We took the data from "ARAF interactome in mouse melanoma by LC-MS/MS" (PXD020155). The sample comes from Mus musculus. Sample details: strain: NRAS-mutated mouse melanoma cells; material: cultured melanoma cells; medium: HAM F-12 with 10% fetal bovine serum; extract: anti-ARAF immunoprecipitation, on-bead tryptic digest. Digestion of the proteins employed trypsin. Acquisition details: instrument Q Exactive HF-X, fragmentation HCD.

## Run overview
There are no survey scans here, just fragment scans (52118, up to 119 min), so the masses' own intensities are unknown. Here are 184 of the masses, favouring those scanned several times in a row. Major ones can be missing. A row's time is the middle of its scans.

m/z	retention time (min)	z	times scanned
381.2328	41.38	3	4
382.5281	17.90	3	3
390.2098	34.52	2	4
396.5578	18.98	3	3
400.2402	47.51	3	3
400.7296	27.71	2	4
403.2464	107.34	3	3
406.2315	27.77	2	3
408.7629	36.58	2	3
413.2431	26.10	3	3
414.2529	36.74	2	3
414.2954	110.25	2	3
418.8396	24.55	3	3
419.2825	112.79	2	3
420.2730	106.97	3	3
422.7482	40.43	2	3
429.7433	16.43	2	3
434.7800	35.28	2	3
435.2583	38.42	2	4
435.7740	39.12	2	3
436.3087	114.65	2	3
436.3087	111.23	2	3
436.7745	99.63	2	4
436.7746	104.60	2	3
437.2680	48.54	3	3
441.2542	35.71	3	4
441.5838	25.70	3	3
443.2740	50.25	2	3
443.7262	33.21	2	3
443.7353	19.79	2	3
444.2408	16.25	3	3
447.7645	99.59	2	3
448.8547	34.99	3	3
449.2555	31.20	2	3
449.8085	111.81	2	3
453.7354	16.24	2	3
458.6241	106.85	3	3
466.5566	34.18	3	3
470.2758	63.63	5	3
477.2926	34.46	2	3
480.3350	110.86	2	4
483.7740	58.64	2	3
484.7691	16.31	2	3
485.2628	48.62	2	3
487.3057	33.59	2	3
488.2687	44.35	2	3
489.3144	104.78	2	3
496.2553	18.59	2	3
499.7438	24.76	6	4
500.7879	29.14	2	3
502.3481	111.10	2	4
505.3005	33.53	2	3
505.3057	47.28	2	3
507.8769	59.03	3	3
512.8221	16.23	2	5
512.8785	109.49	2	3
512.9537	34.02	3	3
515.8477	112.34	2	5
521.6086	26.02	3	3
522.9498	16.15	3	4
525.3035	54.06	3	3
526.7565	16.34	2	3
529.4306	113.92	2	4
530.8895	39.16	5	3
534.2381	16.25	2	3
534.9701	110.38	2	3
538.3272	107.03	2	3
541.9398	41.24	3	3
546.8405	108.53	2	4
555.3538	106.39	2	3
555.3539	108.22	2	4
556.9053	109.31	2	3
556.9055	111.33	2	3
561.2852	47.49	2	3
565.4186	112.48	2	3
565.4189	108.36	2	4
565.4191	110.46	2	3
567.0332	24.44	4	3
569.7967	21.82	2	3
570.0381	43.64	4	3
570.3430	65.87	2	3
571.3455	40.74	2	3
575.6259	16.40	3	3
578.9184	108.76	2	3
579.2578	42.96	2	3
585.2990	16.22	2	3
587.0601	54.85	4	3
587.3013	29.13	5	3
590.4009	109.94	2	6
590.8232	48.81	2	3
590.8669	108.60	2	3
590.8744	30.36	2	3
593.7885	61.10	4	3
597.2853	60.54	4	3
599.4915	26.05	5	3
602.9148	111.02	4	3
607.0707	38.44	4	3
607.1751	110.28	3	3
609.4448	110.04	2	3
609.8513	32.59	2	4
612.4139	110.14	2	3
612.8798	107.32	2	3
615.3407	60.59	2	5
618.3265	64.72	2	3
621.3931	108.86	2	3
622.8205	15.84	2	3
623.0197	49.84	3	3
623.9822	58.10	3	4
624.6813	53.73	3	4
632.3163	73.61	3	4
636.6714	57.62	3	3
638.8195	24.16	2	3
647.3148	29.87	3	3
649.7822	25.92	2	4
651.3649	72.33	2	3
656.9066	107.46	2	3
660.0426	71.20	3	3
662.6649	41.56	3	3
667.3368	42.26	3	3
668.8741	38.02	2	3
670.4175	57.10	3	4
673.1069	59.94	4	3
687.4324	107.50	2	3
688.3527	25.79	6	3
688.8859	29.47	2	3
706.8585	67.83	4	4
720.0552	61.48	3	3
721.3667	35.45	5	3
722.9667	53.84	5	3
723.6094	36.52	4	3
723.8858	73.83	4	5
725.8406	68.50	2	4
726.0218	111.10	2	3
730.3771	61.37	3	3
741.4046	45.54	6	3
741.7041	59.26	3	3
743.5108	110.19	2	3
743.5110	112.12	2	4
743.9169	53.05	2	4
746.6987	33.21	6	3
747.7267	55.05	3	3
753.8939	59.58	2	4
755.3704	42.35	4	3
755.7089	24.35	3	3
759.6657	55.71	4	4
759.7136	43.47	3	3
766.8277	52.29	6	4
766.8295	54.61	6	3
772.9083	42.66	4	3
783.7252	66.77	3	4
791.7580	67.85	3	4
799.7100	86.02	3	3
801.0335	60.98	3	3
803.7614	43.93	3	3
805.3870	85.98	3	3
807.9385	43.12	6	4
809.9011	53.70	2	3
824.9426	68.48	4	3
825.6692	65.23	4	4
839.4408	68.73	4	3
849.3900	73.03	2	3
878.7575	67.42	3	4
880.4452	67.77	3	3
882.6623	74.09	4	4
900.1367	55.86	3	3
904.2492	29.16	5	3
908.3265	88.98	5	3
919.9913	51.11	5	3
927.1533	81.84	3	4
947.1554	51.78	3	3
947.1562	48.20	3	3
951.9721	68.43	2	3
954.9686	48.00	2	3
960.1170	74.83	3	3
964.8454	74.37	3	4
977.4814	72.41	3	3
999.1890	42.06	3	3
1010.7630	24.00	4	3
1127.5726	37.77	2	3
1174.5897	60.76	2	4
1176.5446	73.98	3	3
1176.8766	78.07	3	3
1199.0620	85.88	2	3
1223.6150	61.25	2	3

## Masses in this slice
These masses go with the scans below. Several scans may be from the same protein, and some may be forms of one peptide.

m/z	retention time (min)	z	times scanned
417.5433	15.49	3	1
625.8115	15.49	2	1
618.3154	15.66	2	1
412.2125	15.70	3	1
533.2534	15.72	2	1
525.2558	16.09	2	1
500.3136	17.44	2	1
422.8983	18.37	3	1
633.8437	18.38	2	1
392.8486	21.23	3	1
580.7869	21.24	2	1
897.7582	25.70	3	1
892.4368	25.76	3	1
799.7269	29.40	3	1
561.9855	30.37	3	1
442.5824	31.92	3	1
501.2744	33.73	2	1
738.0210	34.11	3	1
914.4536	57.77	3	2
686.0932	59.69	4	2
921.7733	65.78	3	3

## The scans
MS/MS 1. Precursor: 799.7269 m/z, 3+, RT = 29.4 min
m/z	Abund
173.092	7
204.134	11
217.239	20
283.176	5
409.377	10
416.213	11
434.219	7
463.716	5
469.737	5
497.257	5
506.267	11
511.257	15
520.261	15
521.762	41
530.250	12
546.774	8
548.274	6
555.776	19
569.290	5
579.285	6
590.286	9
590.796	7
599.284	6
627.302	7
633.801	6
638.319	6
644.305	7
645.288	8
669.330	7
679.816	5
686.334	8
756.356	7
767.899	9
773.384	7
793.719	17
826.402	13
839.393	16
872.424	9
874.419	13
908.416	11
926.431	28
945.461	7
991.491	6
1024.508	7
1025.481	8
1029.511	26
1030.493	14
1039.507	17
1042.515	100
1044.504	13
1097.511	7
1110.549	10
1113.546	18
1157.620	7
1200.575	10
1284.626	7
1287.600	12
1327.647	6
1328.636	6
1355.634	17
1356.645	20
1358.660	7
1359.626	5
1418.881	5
First choice: ATPRPDSNSLASSAPATKDNPDGK
Confidence in the match: high
Source protein: Treacle protein (Tcof1, O08784)
Peak identities: 173.092 is b2; 204.134 is y2; 416.213 is y4; 463.716 is b9^2; 506.267 is b5-17; 511.257 is b10-18^2; 520.261 is b10^2; 521.762 is y10^2; 530.250 is y5; 546.774 is b11-18^2; 548.274 is y11-18^2; 555.776 is b11^2; 590.286 is b12-18^2; 633.801 is b13-18^2; 638.319 is b6; 644.305 is y13^2; 645.288 is y6; 669.330 is b14-18^2; 756.356 is y7-17; 773.384 is y7; 793.719 is precursor-18^3; 839.393 is b8; 874.419 is y8; 908.416 is b9-18; 926.431 is b9; 945.461 is y9; 991.491 is b20^2; 1024.508 is y10-18; 1025.481 is y10-17; 1039.507 is b10; 1042.515 is y10; 1097.511 is b22^2; 1110.549 is b11; 1113.546 is y11; 1200.575 is y12; 1284.626 is b13; 1287.600 is y13; 1327.647 is a14; 1355.634 is b14; 1356.645 is b14 isotope; 1358.660 is y14

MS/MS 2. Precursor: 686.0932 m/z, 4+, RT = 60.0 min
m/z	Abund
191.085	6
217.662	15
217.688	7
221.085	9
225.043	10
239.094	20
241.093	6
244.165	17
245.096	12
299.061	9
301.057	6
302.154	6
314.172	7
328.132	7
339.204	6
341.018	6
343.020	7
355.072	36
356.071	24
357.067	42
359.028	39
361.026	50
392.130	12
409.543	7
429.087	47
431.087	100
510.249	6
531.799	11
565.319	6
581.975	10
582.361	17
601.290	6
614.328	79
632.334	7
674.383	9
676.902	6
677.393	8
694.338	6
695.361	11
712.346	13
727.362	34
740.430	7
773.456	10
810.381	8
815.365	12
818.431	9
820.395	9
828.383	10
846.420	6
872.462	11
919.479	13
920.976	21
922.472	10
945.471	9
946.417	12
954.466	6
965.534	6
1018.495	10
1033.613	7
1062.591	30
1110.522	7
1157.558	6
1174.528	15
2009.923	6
First choice: AAASAQTSSAVETLPM(ox)M(ox)PPQSAPIQPK
Confidence in the match: fairly high
Source protein: Treacle protein (Tcof1, O08784)
Peak identities: 244.165 is y2; 531.799 is y10^2; 582.361 is y5; 601.290 is b7; 695.361 is y13-64^2; 727.362 is y13^2; 740.430 is y7; 828.383 is b10-18; 945.471 is b11; 965.534 is y9; 1062.591 is y10

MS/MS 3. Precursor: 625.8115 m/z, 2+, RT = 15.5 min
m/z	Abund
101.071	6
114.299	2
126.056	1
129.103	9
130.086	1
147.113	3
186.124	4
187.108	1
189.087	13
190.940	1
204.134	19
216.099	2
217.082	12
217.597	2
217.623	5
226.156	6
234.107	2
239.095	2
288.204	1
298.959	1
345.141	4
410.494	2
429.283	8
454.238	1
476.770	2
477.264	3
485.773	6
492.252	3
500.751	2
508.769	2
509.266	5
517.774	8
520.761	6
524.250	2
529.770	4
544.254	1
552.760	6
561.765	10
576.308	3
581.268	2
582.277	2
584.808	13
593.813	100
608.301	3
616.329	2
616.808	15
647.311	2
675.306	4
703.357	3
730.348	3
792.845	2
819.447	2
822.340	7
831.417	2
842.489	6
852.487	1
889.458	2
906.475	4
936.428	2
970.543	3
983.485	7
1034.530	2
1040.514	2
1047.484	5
First choice: SEQSSRM(ox)PKGK
Confidence in the match: high
Source protein: Treacle protein (Tcof1, O08784)
Peak identities: 101.071 is imm Q; 129.103 is y1-18; 130.086 is y1-17; 147.113 is y1; 186.124 is y2-18; 187.108 is y2-17; 189.087 is a2; 204.134 is y2; 217.082 is b2; 345.141 is b3; 429.283 is y4; 485.773 is y9-64^2; 508.769 is y9-18^2; 509.266 is y9-17^2; 517.774 is y9^2; 524.250 is b9^2; 544.254 is b10-17^2; 552.760 is b10^2; 576.308 is y5; 593.813 is precursor-64^2; 616.808 is precursor-18^2; 647.311 is a6; 675.306 is b6; 819.447 is y7; 822.340 is b7; 842.489 is y8-64; 889.458 is y8-17; 906.475 is y8; 970.543 is y9-64; 983.485 is b9-64; 1034.530 is y9; 1040.514 is b10-64; 1047.484 is b9

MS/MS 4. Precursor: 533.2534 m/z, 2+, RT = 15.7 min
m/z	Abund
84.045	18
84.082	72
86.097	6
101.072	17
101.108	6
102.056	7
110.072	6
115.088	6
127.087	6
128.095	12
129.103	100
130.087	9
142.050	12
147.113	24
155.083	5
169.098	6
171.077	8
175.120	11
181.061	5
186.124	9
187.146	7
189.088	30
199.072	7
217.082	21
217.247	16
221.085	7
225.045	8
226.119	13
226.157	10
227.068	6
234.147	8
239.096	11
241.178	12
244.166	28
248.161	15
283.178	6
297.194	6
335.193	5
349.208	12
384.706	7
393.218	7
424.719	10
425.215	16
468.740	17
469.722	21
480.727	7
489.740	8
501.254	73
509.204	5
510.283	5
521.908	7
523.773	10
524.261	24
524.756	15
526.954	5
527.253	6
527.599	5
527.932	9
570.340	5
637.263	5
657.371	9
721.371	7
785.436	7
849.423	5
Relative to scan 3, this peptide measures about 185.12 Da lighter. Shared peaks include that scan's b2 and y1. Moved by the same mass, divided by the ion's charge: scan 3's y4 to 244.166 (y2 here), y8 to 721.371 (y6 here), y9 to 849.423 (y7 here), y9^2 to 425.215 (y7^2 here).
First choice: SEQSSRM(ox)PK
Confidence in the match: high
Source protein: Treacle protein (Tcof1, O08784)
Peak identities: 84.045 is imm E-18; 84.082 is imm K-17; 101.072 is imm Q; 101.108 is imm K; 102.056 is imm E; 129.103 is y1-18; 130.087 is y1-17; 147.113 is y1; 189.088 is a2; 199.072 is b2-18; 217.082 is b2; 226.157 is y2-18; 244.166 is y2; 393.218 is y7-64^2; 425.215 is y7^2; 480.727 is y8-18^2; 489.740 is y8^2; 501.254 is precursor-64^2; 570.340 is y5-64; 657.371 is y6-64; 721.371 is y6; 849.423 is y7

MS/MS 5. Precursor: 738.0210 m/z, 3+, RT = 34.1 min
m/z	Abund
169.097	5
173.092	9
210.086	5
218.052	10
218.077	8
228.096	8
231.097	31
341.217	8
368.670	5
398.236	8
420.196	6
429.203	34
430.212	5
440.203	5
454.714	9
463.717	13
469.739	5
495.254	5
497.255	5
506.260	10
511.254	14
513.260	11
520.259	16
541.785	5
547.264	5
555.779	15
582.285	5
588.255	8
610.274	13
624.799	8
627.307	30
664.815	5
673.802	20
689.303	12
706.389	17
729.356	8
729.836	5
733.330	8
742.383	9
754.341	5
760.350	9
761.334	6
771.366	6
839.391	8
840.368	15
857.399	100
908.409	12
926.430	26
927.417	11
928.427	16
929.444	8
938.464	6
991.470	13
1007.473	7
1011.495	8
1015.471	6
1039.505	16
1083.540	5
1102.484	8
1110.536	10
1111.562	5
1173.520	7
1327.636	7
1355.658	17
Compared with scan 1, this peptide measures about 185.12 Da lighter. Shared peaks include that scan's b9, b9^2, b10, b10^2, b11, b11^2, b14 and b20^2. Shifted by that mass: that scan's y4 to 231.097 (y2 here), y7 to 588.255 (y5 here), y8 to 689.303 (y6 here), y9 to 760.350 (y7 here), y10 to 857.399 (y8 here).
First choice: ATPRPDSNSLASSAPATKDNPD
Confidence in the match: high
Source protein: Treacle protein (Tcof1, O08784)
Peak identities: 169.097 is int(AP); 173.092 is b2; 231.097 is y2; 398.236 is int(PATK); 420.196 is b8^2; 429.203 is y8^2; 454.714 is b9-18^2; 463.717 is b9^2; 506.260 is b5-17; 511.254 is b10-18^2; 513.260 is int(PATKD); 520.259 is b10^2; 547.264 is b11-17^2; 555.779 is b11^2; 588.255 is y5; 627.307 is int(PATKDN); 689.303 is y6; 760.350 is y7; 839.391 is b8; 840.368 is y8-17; 857.399 is y8; 908.409 is b9-18; 926.430 is b9; 928.427 is y9; 991.470 is b20^2; 1011.495 is y20-18^2; 1015.471 is y10; 1039.505 is b10; 1102.484 is y11; 1110.536 is b11; 1173.520 is y12; 1355.658 is b14

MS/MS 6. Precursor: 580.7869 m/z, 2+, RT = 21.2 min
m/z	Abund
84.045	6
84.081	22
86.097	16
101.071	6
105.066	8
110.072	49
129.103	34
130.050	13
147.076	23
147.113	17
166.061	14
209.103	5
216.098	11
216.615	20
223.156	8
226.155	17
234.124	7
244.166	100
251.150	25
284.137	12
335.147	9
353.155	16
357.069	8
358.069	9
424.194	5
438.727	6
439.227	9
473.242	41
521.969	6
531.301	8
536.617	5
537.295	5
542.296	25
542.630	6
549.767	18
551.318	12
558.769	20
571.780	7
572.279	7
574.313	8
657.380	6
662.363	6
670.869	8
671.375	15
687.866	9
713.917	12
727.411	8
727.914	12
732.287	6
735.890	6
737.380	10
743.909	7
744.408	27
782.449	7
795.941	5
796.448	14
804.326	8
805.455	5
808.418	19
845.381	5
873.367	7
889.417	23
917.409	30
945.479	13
First choice: SQHAADTALPK with a sodium ion in place of a proton (+21.982 Da) (unlocalised)
Confidence in the match: fairly high
Source protein: Treacle protein (Tcof1, O08784)
Peak identities: 84.045 is imm Q-17; 84.081 is imm K-17; 86.097 is imm L/I; 101.071 is imm Q; 110.072 is imm H; 129.103 is y1-18; 147.113 is y1; 216.098 is b2; 226.155 is y2-18; 244.166 is y2; 335.147 is b3-18; 353.155 is b3; 424.194 is b4; 473.242 is y9^2; 571.780 is precursor-18^2; 572.279 is precursor-17^2; 737.380 is y7; 804.326 is b8; 808.418 is y8; 889.417 is a9; 917.409 is b9; 945.479 is y9

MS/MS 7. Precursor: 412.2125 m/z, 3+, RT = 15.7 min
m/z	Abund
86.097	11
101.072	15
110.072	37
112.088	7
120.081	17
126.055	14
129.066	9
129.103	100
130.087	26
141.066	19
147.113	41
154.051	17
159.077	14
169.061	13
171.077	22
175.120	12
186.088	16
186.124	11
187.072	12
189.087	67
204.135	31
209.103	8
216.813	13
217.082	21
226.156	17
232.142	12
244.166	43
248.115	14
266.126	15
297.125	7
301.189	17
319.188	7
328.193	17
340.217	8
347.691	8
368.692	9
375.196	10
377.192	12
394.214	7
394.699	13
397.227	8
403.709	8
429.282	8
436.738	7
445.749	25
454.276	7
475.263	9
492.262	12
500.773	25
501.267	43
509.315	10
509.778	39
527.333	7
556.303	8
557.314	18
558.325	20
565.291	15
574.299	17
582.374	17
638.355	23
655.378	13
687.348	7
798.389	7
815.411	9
Compared with scan 3, this peptide measures about 15.99 Da lighter. The peaks in common include that scan's b2, y1, y2 and y4. Moved by the same mass, divided by the ion's charge: scan 3's y9^2 to 509.778.
First choice: SEQSSRMPKGK
Confidence in the match: high
Source protein: Treacle protein (Tcof1, O08784)
Peak identities: 101.072 is imm Q; 112.088 is imm R-17; 129.103 is y1-18; 130.087 is y1-17; 147.113 is y1; 186.124 is y2-18; 189.087 is a2; 204.135 is y2; 217.082 is b2; 429.282 is y4; 436.738 is y8-18^2; 445.749 is y8^2; 500.773 is y9-18^2; 501.267 is y9-17^2; 509.778 is y9^2; 565.291 is y10-18^2; 574.299 is y10^2

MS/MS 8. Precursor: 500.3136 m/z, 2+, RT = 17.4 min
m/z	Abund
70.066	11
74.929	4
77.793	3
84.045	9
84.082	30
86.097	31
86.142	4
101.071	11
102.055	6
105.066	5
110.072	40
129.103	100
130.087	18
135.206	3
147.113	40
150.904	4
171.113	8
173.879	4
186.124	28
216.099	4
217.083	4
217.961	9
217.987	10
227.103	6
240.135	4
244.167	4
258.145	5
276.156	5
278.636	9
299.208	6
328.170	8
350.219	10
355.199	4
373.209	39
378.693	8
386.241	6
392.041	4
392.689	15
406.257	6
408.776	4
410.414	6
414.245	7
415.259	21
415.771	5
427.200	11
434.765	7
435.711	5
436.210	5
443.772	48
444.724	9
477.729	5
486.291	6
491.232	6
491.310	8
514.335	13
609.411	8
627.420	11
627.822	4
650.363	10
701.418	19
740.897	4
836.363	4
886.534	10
First choice: LGKSKLPEK
Confidence in the match: high
Source protein: Treacle protein (Tcof1, O08784)
Peak identities: 70.066 is imm P; 84.045 is imm E-18; 84.082 is imm K-17; 86.097 is imm L/I; 102.055 is imm E; 129.103 is y1-18; 130.087 is y1-17; 147.113 is y1; 171.113 is b2; 186.124 is int(GK); 227.103 is int(PE); 258.145 is y2-18; 276.156 is y2; 299.208 is b3; 355.199 is y3-18; 373.209 is y3; 386.241 is b4; 406.257 is y7-18^2; 415.259 is y7^2; 434.765 is y8-18^2; 443.772 is y8^2; 486.291 is y4; 491.310 is precursor-18^2; 514.335 is b5; 609.411 is b6-18; 627.420 is b6; 701.418 is y6; 886.534 is y8

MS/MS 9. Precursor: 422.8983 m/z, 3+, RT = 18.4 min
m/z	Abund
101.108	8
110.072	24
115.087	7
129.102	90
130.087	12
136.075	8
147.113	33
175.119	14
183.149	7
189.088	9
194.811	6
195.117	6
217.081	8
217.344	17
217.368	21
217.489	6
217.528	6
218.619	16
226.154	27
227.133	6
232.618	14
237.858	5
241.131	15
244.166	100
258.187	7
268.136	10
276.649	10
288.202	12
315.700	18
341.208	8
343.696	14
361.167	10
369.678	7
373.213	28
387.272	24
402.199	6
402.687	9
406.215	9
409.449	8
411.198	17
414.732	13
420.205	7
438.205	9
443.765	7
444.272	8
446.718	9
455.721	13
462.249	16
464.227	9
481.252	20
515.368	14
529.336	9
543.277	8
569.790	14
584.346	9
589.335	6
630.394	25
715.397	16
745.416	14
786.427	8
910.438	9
Against scan 6, this peptide measures about 106.11 Da heavier. The peaks in common include scan 6's y1 and y2. Moved by the same mass: scan 6's b8 to 910.438 (b9 here).
First choice: KSQHAADTALPK
Confidence in the match: high
Source protein: Treacle protein (Tcof1, O08784)
Peak identities: 101.108 is a1; 110.072 is imm H; 129.102 is y1-18; 130.087 is y1-17; 147.113 is y1; 189.088 is int(DT-28); 217.081 is int(DT); 226.154 is y2-18; 232.618 is b4-17^2; 241.131 is b4^2; 244.166 is y2; 268.136 is b5-17^2; 276.649 is b5^2; 361.167 is b7-17^2; 369.678 is b7^2; 411.198 is b8-18^2; 420.205 is b8^2; 446.718 is b9-18^2; 455.721 is b9^2; 462.249 is y9^2; 464.227 is b4-17; 481.252 is b4; 529.336 is y5; 569.790 is y11^2; 715.397 is y7; 786.427 is y8; 910.438 is b9

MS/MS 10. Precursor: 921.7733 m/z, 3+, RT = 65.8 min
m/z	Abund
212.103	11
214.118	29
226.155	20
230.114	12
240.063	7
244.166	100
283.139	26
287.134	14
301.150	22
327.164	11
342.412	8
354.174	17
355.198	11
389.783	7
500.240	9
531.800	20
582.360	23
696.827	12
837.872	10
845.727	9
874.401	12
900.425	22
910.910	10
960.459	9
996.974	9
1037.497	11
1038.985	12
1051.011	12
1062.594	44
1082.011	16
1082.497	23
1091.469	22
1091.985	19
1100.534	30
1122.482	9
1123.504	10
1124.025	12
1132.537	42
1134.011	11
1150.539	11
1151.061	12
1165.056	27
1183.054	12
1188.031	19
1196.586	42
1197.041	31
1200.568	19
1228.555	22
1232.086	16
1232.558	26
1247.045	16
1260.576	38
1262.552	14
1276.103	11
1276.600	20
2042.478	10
First choice: AAASAQTSSAVETLPM(ox)MPPQSAPIQPK plus a potassium ion in place of a proton (+37.956 Da), site not determined
Confidence in the match: very low
Lower-ranked matches: AAASAQTSSAVETLPMM(ox)PPQSAPIQPK + a potassium ion in place of a proton (+37.956 Da) (site open), very low
Source protein: Treacle protein (Tcof1, O08784), if the peptide is right
Peak identities (best match): 212.103 is int(QT-18); 214.118 is b3; 226.155 is y2-18; 230.114 is int(QT); 244.166 is y2; 283.139 is b4-18; 287.134 is int(SAQ); 301.150 is b4; 354.174 is b5-18; 355.198 is y3-17; 531.800 is y10^2; 582.360 is y5; 1062.594 is y10; 1082.011 is y20^2; 1100.534 is y21-64^2; 1124.025 is y21-17^2; 1132.537 is y21^2; 1232.086 is y23^2

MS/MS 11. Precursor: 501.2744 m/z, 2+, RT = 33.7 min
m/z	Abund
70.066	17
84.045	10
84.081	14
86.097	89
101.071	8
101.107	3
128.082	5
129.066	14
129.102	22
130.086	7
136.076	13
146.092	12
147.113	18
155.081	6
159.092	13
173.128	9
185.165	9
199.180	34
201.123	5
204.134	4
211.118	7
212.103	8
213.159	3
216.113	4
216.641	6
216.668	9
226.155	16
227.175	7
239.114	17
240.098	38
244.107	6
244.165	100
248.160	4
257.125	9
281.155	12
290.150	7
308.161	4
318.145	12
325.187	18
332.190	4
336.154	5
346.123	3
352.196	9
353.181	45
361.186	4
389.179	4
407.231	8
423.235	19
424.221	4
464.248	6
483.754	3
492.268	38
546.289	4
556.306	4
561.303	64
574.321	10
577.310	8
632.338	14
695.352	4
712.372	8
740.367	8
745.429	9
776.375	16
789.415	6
First choice: QQLAPGYPK
Confidence in the match: high
Source protein: Treacle protein (Tcof1, O08784)
Peak identities: 70.066 is imm P; 84.045 is imm Q-17; 84.081 is imm K-17; 86.097 is imm L/I; 101.071 is a1; 101.107 is imm K; 129.102 is y1-18; 130.086 is y1-17; 136.076 is imm Y; 147.113 is y1; 155.081 is int(PG); 226.155 is y2-18; 239.114 is b2-18; 240.098 is b2-17; 244.165 is y2; 257.125 is b2; 281.155 is y5^2; 308.161 is y6-17^2; 318.145 is int(PGY); 352.196 is b3-18; 353.181 is b3-17; 389.179 is int(APGY); 407.231 is y3; 423.235 is b4-18; 424.221 is b4-17; 464.248 is y4; 492.268 is precursor-18^2; 561.303 is y5; 577.310 is b6-18; 632.338 is y6; 740.367 is b7-18; 745.429 is y7

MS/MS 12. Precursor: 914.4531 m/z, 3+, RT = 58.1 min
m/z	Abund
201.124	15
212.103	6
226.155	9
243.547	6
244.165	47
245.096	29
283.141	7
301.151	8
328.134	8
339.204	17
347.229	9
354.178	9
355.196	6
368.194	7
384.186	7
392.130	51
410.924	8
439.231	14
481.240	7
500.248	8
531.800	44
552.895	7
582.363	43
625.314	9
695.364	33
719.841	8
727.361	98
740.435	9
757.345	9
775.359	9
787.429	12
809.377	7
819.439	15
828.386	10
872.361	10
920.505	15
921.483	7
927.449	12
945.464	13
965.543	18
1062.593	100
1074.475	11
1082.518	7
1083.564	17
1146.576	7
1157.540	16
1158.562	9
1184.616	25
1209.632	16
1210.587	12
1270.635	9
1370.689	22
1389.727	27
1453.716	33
Same neutral mass as scan 2, in a different charge state, but 2 min earlier. Recurring here: scan 2's b11, y2, y5, y7, y9, y10, y10^2 and y13^2.
First choice: AAASAQTSSAVETLPM(ox)M(ox)PPQSAPIQPK
Confidence in the match: fairly high
Source protein: Treacle protein (Tcof1, O08784)
Peak identities: 226.155 is y2-18; 244.165 is y2; 245.096 is int(PM(ox)); 283.141 is b4-18; 301.151 is b4; 339.204 is int(PIQ); 354.178 is b5-18; 355.196 is y3-17; 384.186 is int(PQSA); 392.130 is int(PM(ox)M(ox)); 481.240 is int(PPQSA); 500.248 is b6; 531.800 is y10^2; 582.363 is y5; 695.364 is y13-64^2; 727.361 is y13^2; 740.435 is y7; 757.345 is b9-18; 775.359 is b9; 828.386 is b10-18; 927.449 is b11-18; 945.464 is b11; 965.543 is y9; 1062.593 is y10; 1157.540 is b13-18; 1209.632 is y11; 1270.635 is b14-18; 1389.727 is y13-64; 1453.716 is y13
Looks chimeric with: TVAGGAWTYNTTSAVTVK (2+), giving 201.124 is b2; 347.229 is y3; 920.505 is y9; 1083.564 is y10; 1184.616 is y11; 1370.689 is y12

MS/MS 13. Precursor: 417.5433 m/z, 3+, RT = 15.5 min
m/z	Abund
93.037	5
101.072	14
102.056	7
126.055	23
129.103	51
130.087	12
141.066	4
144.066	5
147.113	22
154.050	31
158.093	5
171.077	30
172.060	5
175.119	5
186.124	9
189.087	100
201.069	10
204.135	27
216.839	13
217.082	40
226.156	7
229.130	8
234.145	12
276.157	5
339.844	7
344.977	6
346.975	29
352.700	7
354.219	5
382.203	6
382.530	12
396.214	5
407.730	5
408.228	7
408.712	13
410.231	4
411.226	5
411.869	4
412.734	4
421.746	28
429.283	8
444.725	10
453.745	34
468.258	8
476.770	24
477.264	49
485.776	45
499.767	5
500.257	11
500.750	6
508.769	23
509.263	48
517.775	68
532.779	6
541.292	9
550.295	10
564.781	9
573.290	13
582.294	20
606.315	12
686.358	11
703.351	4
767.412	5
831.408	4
Same neutral mass as scan 3, in a different charge state and at about the same time. Recurring here: that scan's b2, y1, y2, y4 and y9^2.
First choice: SEQSSRM(ox)PKGK
Confidence in the match: high
Source protein: Treacle protein (Tcof1, O08784)
Peak identities: 101.072 is imm Q; 102.056 is imm E; 129.103 is y1-18; 130.087 is y1-17; 147.113 is y1; 186.124 is y2-18; 189.087 is a2; 204.135 is y2; 217.082 is b2; 226.156 is int(PK); 396.214 is precursor-64^3; 410.231 is y7^2; 411.869 is precursor-17^3; 421.746 is y8-64^2; 429.283 is y4; 453.745 is y8^2; 485.776 is y9-64^2; 508.769 is y9-18^2; 509.263 is y9-17^2; 517.775 is y9^2; 550.295 is y10-64^2; 573.290 is y10-18^2; 582.294 is y10^2

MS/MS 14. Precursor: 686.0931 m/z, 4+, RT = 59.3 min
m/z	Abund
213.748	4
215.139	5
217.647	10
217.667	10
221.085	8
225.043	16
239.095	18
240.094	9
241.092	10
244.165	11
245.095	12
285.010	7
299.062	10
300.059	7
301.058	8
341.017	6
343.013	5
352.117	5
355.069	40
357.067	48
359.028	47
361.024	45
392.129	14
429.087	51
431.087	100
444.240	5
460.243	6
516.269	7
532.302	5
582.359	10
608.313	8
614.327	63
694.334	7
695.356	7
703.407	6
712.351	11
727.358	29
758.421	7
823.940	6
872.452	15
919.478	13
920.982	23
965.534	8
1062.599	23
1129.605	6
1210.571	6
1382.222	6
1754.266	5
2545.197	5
The same precursor as scan 2. Recurring here: that scan's y2, y5, y9, y10 and y13^2.
First choice: AAASAQTSSAVETLPM(ox)M(ox)PPQSAPIQPK
Confidence in the match: low
Source protein: Treacle protein (Tcof1, O08784), if the peptide is right
Peak identities: 244.165 is y2; 582.359 is y5; 727.358 is y13^2; 965.534 is y9; 1062.599 is y10

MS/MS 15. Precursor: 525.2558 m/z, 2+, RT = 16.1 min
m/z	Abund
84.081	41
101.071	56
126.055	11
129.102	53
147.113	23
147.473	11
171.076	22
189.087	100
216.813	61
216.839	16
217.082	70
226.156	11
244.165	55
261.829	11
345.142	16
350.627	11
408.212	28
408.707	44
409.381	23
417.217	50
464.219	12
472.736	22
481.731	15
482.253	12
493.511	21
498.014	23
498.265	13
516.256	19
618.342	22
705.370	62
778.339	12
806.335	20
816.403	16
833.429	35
Relative to scan 4, the neutral mass is about 16.00 Da lighter. Recurring here: that scan's b2, y1 and y2. Moved by the same mass, divided by the ion's charge: scan 4's y6 to 705.370, y7 to 833.429, y7^2 to 417.217, y8^2 to 481.731.
First choice: SEQSSRMPK
Confidence in the match: high
Source protein: Treacle protein (Tcof1, O08784)
Peak identities: 84.081 is imm K-17; 101.071 is imm Q; 129.102 is y1-18; 147.113 is y1; 189.087 is a2; 217.082 is b2; 226.156 is y2-18; 244.165 is y2; 345.142 is b3; 408.212 is y7-18^2; 408.707 is y7-17^2; 417.217 is y7^2; 472.736 is y8-18^2; 481.731 is y8^2; 516.256 is precursor-18^2; 618.342 is y5; 705.370 is y6; 806.335 is b7; 816.403 is y7-17; 833.429 is y7

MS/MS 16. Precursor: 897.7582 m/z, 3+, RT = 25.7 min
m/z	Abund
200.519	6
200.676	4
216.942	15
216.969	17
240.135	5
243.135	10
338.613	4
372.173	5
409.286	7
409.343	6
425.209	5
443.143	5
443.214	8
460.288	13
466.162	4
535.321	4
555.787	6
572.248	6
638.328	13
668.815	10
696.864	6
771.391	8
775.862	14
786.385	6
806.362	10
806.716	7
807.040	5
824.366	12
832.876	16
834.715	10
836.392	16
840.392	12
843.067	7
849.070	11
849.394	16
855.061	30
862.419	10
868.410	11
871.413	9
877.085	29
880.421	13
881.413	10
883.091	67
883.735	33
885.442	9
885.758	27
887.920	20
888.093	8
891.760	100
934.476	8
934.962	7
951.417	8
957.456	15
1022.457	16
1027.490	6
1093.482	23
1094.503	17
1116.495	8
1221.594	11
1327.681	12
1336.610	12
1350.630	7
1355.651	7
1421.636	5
First choice: ATPRPDSNSLASSAPATKDNPDGKQK plus a calcium ion in place of two protons (+37.947 Da), site not determined
Confidence in the match: low
Source protein: Treacle protein (Tcof1, O08784), if the peptide is right
Peak identities: 240.135 is int(APA); 460.288 is y4; 555.787 is b11^2; 638.328 is b6; 668.815 is y12^2; 806.362 is y7-18; 824.366 is y7; 891.760 is precursor-18^3; 934.476 is b19^2; 1027.490 is y20^2; 1116.495 is b22^2; 1336.610 is y12; 1355.651 is b14

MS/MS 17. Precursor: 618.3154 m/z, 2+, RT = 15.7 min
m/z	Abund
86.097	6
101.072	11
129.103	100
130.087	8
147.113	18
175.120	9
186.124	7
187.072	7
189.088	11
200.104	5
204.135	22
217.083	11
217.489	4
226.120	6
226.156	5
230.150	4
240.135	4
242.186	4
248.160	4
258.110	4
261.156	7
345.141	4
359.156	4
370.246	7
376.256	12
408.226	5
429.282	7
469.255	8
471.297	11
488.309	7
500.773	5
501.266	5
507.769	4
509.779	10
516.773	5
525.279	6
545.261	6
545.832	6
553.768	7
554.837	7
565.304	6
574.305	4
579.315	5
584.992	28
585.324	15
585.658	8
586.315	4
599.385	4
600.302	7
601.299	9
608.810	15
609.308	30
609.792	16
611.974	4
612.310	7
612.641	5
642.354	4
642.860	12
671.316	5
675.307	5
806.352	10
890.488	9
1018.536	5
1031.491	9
First choice: SEQSSRMPKGK with an M+1 precursor
Confidence in the match: high
Source protein: Treacle protein (Tcof1, O08784)
Peak identities: 101.072 is imm Q; 129.103 is y1-18; 130.087 is y1-17; 147.113 is y1; 186.124 is y2-18; 189.088 is a2; 204.135 is y2; 217.083 is b2; 345.141 is b3; 429.282 is y4; 500.773 is y9-18^2; 501.266 is y9-17^2; 509.779 is y9^2; 574.305 is y10^2; 608.810 is precursor-18^2; 609.308 is precursor-17^2; 675.307 is b6; 806.352 is b7; 890.488 is y8; 1031.491 is b9

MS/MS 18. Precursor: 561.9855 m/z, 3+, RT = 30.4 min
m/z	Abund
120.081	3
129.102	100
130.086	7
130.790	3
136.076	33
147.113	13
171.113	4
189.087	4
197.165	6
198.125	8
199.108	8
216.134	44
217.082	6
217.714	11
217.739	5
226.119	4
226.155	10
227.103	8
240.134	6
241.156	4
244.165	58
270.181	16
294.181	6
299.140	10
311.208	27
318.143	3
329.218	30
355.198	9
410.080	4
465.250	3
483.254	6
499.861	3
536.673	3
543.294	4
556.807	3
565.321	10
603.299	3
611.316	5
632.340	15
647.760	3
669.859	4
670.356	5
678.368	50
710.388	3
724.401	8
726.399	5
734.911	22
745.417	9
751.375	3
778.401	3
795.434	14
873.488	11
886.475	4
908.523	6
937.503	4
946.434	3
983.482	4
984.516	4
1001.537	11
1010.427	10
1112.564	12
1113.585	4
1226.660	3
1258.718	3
Compared with scan 11, this peptide measures about 682.40 Da heavier. Shared peaks include scan 11's y1, y2, y6 and y7.
First choice: SKLPEKQQLAPGYPK
Confidence in the match: high
Source protein: Treacle protein (Tcof1, O08784)
Peak identities: 129.102 is y1-18; 130.086 is y1-17; 136.076 is imm Y; 147.113 is y1; 198.125 is b2-18; 199.108 is b2-17; 216.134 is b2; 226.119 is int(APG); 226.155 is y2-18; 227.103 is int(PE); 244.165 is y2; 311.208 is b3-18; 318.143 is int(PGY); 329.218 is b3; 355.198 is int(PEK); 483.254 is int(PEKQ); 556.807 is y10-17^2; 565.321 is y10^2; 611.316 is int(PEKQQ); 632.340 is y6; 669.859 is y12-17^2; 670.356 is y12-17^2 isotope; 678.368 is y12^2; 724.401 is int(PEKQQL); 726.399 is y13-17^2; 734.911 is y13^2; 745.417 is y7; 873.488 is y8; 984.516 is y9-17; 1001.537 is y9

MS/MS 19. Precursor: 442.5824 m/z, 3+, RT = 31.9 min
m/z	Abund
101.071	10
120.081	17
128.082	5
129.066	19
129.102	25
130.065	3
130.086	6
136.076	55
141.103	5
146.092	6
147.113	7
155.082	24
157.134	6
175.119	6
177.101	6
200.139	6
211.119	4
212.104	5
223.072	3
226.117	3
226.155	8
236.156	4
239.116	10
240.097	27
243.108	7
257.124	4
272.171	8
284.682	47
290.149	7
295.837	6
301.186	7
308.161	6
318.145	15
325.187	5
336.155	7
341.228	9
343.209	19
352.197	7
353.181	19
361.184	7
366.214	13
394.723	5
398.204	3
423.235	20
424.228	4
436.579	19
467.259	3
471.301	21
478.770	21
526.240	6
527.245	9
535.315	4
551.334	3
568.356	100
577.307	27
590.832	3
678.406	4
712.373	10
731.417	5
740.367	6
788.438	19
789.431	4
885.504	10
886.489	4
Relative to scan 11, this peptide measures about 324.19 Da heavier. The peaks in common include scan 11's b2. Moved by the same mass: scan 11's y1 to 471.301 (y4 here), y2 to 568.356 (y5 here), y3 to 731.417 (y6 here), y4 to 788.438 (y7 here).
First choice: QQLAPGYPKAPR
Confidence in the match: high
Source protein: Treacle protein (Tcof1, O08784)
Peak identities: 101.071 is a1; 136.076 is imm Y; 155.082 is int(PG); 175.119 is y1; 200.139 is int(KA); 226.117 is int(APG); 226.155 is int(PK); 236.156 is y4^2; 239.116 is b2-18; 240.097 is b2-17; 257.124 is b2; 272.171 is y2; 284.682 is y5^2; 318.145 is int(PGY); 343.209 is y3; 352.197 is b3-18; 353.181 is b3-17; 366.214 is y6^2; 394.723 is y7^2; 423.235 is b4-18; 436.579 is precursor-18^3; 471.301 is y4; 478.770 is y9^2; 535.315 is y10^2; 551.334 is y5-17; 568.356 is y5; 577.307 is b6-18; 590.832 is y11-17^2; 731.417 is y6; 740.367 is b7-18; 788.438 is y7

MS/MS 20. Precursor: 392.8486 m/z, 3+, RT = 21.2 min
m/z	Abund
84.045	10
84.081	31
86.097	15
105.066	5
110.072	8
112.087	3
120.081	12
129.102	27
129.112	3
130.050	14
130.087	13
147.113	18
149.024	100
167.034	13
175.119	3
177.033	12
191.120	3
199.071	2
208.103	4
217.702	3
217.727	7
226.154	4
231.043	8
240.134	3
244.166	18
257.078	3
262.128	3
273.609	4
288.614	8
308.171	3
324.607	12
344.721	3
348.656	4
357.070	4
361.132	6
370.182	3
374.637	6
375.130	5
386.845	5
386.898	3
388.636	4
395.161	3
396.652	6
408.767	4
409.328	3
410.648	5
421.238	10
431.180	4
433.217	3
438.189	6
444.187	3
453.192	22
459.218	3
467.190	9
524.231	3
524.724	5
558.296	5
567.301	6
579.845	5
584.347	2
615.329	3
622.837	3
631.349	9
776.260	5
Relative to scan 9, this peptide measures about 90.15 Da lighter. Recurring here: scan 9's y1 and y2. Moved by the same mass, divided by the ion's charge: that scan's b7^2 to 324.607 (b6^2 here), b8^2 to 375.130 (b7^2 here), b9^2 to 410.648 (b8^2 here).
First choice: SQHAADTALPK + a calcium ion in place of two protons (+37.947 Da) (site open)
Confidence in the match: fairly high
Source protein: Treacle protein (Tcof1, O08784)
Peak identities: 84.045 is imm Q-17; 84.081 is imm K-17; 86.097 is imm L/I; 110.072 is imm H; 129.102 is y1-18; 130.087 is y1-17; 147.113 is y1; 199.071 is b2-17; 226.154 is y2-18; 244.166 is y2; 324.607 is b6^2; 375.130 is b7^2; 386.845 is precursor-18^3; 410.648 is b8^2; 467.190 is b9^2

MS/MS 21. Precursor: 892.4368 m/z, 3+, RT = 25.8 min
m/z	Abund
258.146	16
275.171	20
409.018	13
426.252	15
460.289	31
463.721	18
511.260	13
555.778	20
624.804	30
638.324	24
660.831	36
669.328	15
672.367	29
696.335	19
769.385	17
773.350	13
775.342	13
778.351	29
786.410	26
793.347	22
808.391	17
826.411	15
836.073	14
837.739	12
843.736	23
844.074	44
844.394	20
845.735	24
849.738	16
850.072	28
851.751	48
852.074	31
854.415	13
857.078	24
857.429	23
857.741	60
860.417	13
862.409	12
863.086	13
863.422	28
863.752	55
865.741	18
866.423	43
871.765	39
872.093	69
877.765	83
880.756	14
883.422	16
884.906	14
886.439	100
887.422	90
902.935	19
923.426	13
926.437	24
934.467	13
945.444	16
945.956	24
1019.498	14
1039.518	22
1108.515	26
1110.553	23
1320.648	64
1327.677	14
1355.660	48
First choice: ATPRPDSNSLASSAPATKDNPDGKQK with a sodium ion in place of a proton (+21.982 Da) (unlocalised)
Confidence in the match: low
Source protein: Treacle protein (Tcof1, O08784), if the peptide is right
Peak identities: 258.146 is y2-17; 275.171 is y2; 426.252 is b4; 460.289 is y4; 463.721 is b9^2; 511.260 is b10-18^2; 555.778 is b11^2; 638.324 is b6; 660.831 is y12^2; 669.328 is b14-18^2; 672.367 is y6; 769.385 is y7-17; 786.410 is y7; 866.423 is y17-18^2; 886.439 is precursor-18^3; 923.426 is y8; 926.437 is b9; 945.444 is b19^2; 1019.498 is y20^2; 1039.518 is b10; 1108.515 is b22^2; 1110.553 is b11; 1320.648 is y12; 1355.660 is b14

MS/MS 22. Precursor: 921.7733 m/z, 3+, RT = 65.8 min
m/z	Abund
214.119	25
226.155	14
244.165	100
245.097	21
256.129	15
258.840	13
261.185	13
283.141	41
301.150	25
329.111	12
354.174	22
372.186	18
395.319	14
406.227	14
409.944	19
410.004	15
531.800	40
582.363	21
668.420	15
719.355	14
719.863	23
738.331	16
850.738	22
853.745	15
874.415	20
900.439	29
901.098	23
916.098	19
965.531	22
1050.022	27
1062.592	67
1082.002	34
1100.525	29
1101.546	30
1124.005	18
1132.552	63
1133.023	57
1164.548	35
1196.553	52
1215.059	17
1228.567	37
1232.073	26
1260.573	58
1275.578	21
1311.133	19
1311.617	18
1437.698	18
First choice: AAASAQTSSAVETLPM(ox)MPPQSAPIQPK + a potassium ion in place of a proton (+37.956 Da) (site open)
Confidence in the match: very low
Lower-ranked matches: AAASAQTSSAVETLPMM(ox)PPQSAPIQPK with a potassium ion in place of a proton (+37.956 Da); the site is not settled, very low
Source protein: Treacle protein (Tcof1, O08784), if the peptide is right
Peak identities (best match): 214.119 is b3; 226.155 is y2-18; 244.165 is y2; 245.097 is int(PM(ox)); 256.129 is int(SAP); 283.141 is b4-18; 301.150 is b4; 354.174 is b5-18; 372.186 is b5; 531.800 is y10^2; 582.363 is y5; 719.355 is y13^2; 719.863 is y13^2 isotope; 850.738 is y24^3; 874.415 is y25^3; 900.439 is precursor-64^3; 916.098 is precursor-17^3; 965.531 is y9; 1062.592 is y10; 1082.002 is y20^2; 1124.005 is y21-17^2; 1132.552 is y21^2; 1196.553 is y22^2; 1232.073 is y23^2; 1275.578 is y24^2; 1311.133 is y25^2; 1437.698 is y13

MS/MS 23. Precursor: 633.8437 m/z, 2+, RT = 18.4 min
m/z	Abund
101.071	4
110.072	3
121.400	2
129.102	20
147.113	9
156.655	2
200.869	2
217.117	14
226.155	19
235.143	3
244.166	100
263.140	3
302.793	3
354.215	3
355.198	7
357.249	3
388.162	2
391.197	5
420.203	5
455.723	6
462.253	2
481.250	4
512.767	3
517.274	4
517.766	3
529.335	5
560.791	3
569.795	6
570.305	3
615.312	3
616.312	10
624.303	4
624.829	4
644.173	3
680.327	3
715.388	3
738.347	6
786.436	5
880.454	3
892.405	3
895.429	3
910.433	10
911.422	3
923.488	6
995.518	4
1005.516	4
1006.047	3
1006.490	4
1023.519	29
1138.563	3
Same neutral mass as scan 9, at another charge and at about the same time. Shared peaks include that scan's b9^2, y1, y2, y5, y7, y8, y9^2 and y11^2.
First choice: KSQHAADTALPK
Confidence in the match: high
Source protein: Treacle protein (Tcof1, O08784)
Peak identities: 101.071 is imm Q; 110.072 is imm H; 129.102 is y1-18; 147.113 is y1; 226.155 is y2-18; 244.166 is y2; 357.249 is y3; 420.203 is b8^2; 455.723 is b9^2; 462.253 is y9^2; 481.250 is b4; 517.274 is y10-18^2; 517.766 is y10-17^2; 529.335 is y5; 560.791 is b11^2; 569.795 is y11^2; 624.829 is precursor-18^2; 715.388 is y7; 738.347 is b7; 786.436 is y8; 910.433 is b9; 923.488 is y9; 1005.516 is b10-18; 1006.490 is b10-17; 1023.519 is b10

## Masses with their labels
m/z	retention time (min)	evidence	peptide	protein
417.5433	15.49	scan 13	SEQSSRM(ox)PKGK	Tcof1
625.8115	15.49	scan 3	SEQSSRM(ox)PKGK	Tcof1
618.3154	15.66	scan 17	SEQSSRMPKGK with an M+1 precursor	Tcof1
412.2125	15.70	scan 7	SEQSSRMPKGK	Tcof1
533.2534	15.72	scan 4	SEQSSRM(ox)PK	Tcof1
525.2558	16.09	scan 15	SEQSSRMPK	Tcof1
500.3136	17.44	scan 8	LGKSKLPEK	Tcof1
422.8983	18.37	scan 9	KSQHAADTALPK	Tcof1
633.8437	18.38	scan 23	KSQHAADTALPK	Tcof1
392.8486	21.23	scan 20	SQHAADTALPK with a calcium ion in place of two protons (+37.947 Da); the site is not settled	Tcof1
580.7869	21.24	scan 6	SQHAADTALPK with a sodium ion in place of a proton (+21.982 Da) (unlocalised)	Tcof1
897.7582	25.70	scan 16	ATPRPDSNSLASSAPATKDNPDGKQK + a calcium ion in place of two protons (+37.947 Da) (site open) (only a guess)	Tcof1, if the peptide is right
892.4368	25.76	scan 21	ATPRPDSNSLASSAPATKDNPDGKQK + a sodium ion in place of a proton (+21.982 Da) (site open) (only a guess)	Tcof1, if the peptide is right
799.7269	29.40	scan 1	ATPRPDSNSLASSAPATKDNPDGK	Tcof1
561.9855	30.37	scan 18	SKLPEKQQLAPGYPK	Tcof1
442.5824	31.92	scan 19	QQLAPGYPKAPR	Tcof1
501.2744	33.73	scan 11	QQLAPGYPK	Tcof1
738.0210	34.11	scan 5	ATPRPDSNSLASSAPATKDNPD	Tcof1
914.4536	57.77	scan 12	AAASAQTSSAVETLPM(ox)M(ox)PPQSAPIQPK	Tcof1
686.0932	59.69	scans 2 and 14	AAASAQTSSAVETLPM(ox)M(ox)PPQSAPIQPK	Tcof1
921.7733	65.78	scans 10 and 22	AAASAQTSSAVETLPM(ox)MPPQSAPIQPK, carrying a potassium ion in place of a proton (+37.956 Da) at an undetermined site (only a guess)	Tcof1, if the peptide is right

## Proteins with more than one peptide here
- Scans 1, 2, 3, 4, 5, 6, 7, 8, 9, 11, 12, 13, 15, 17, 18, 19, 20 and 23: 11 peptides of Treacle protein (Tcof1, O08784). These scans cover residues 923-933, 937-963, 968-988, 1065-1088 and 1092-1103 of its 1320 residues. Scans 10, 14, 16, 21 and 22 may belong here too.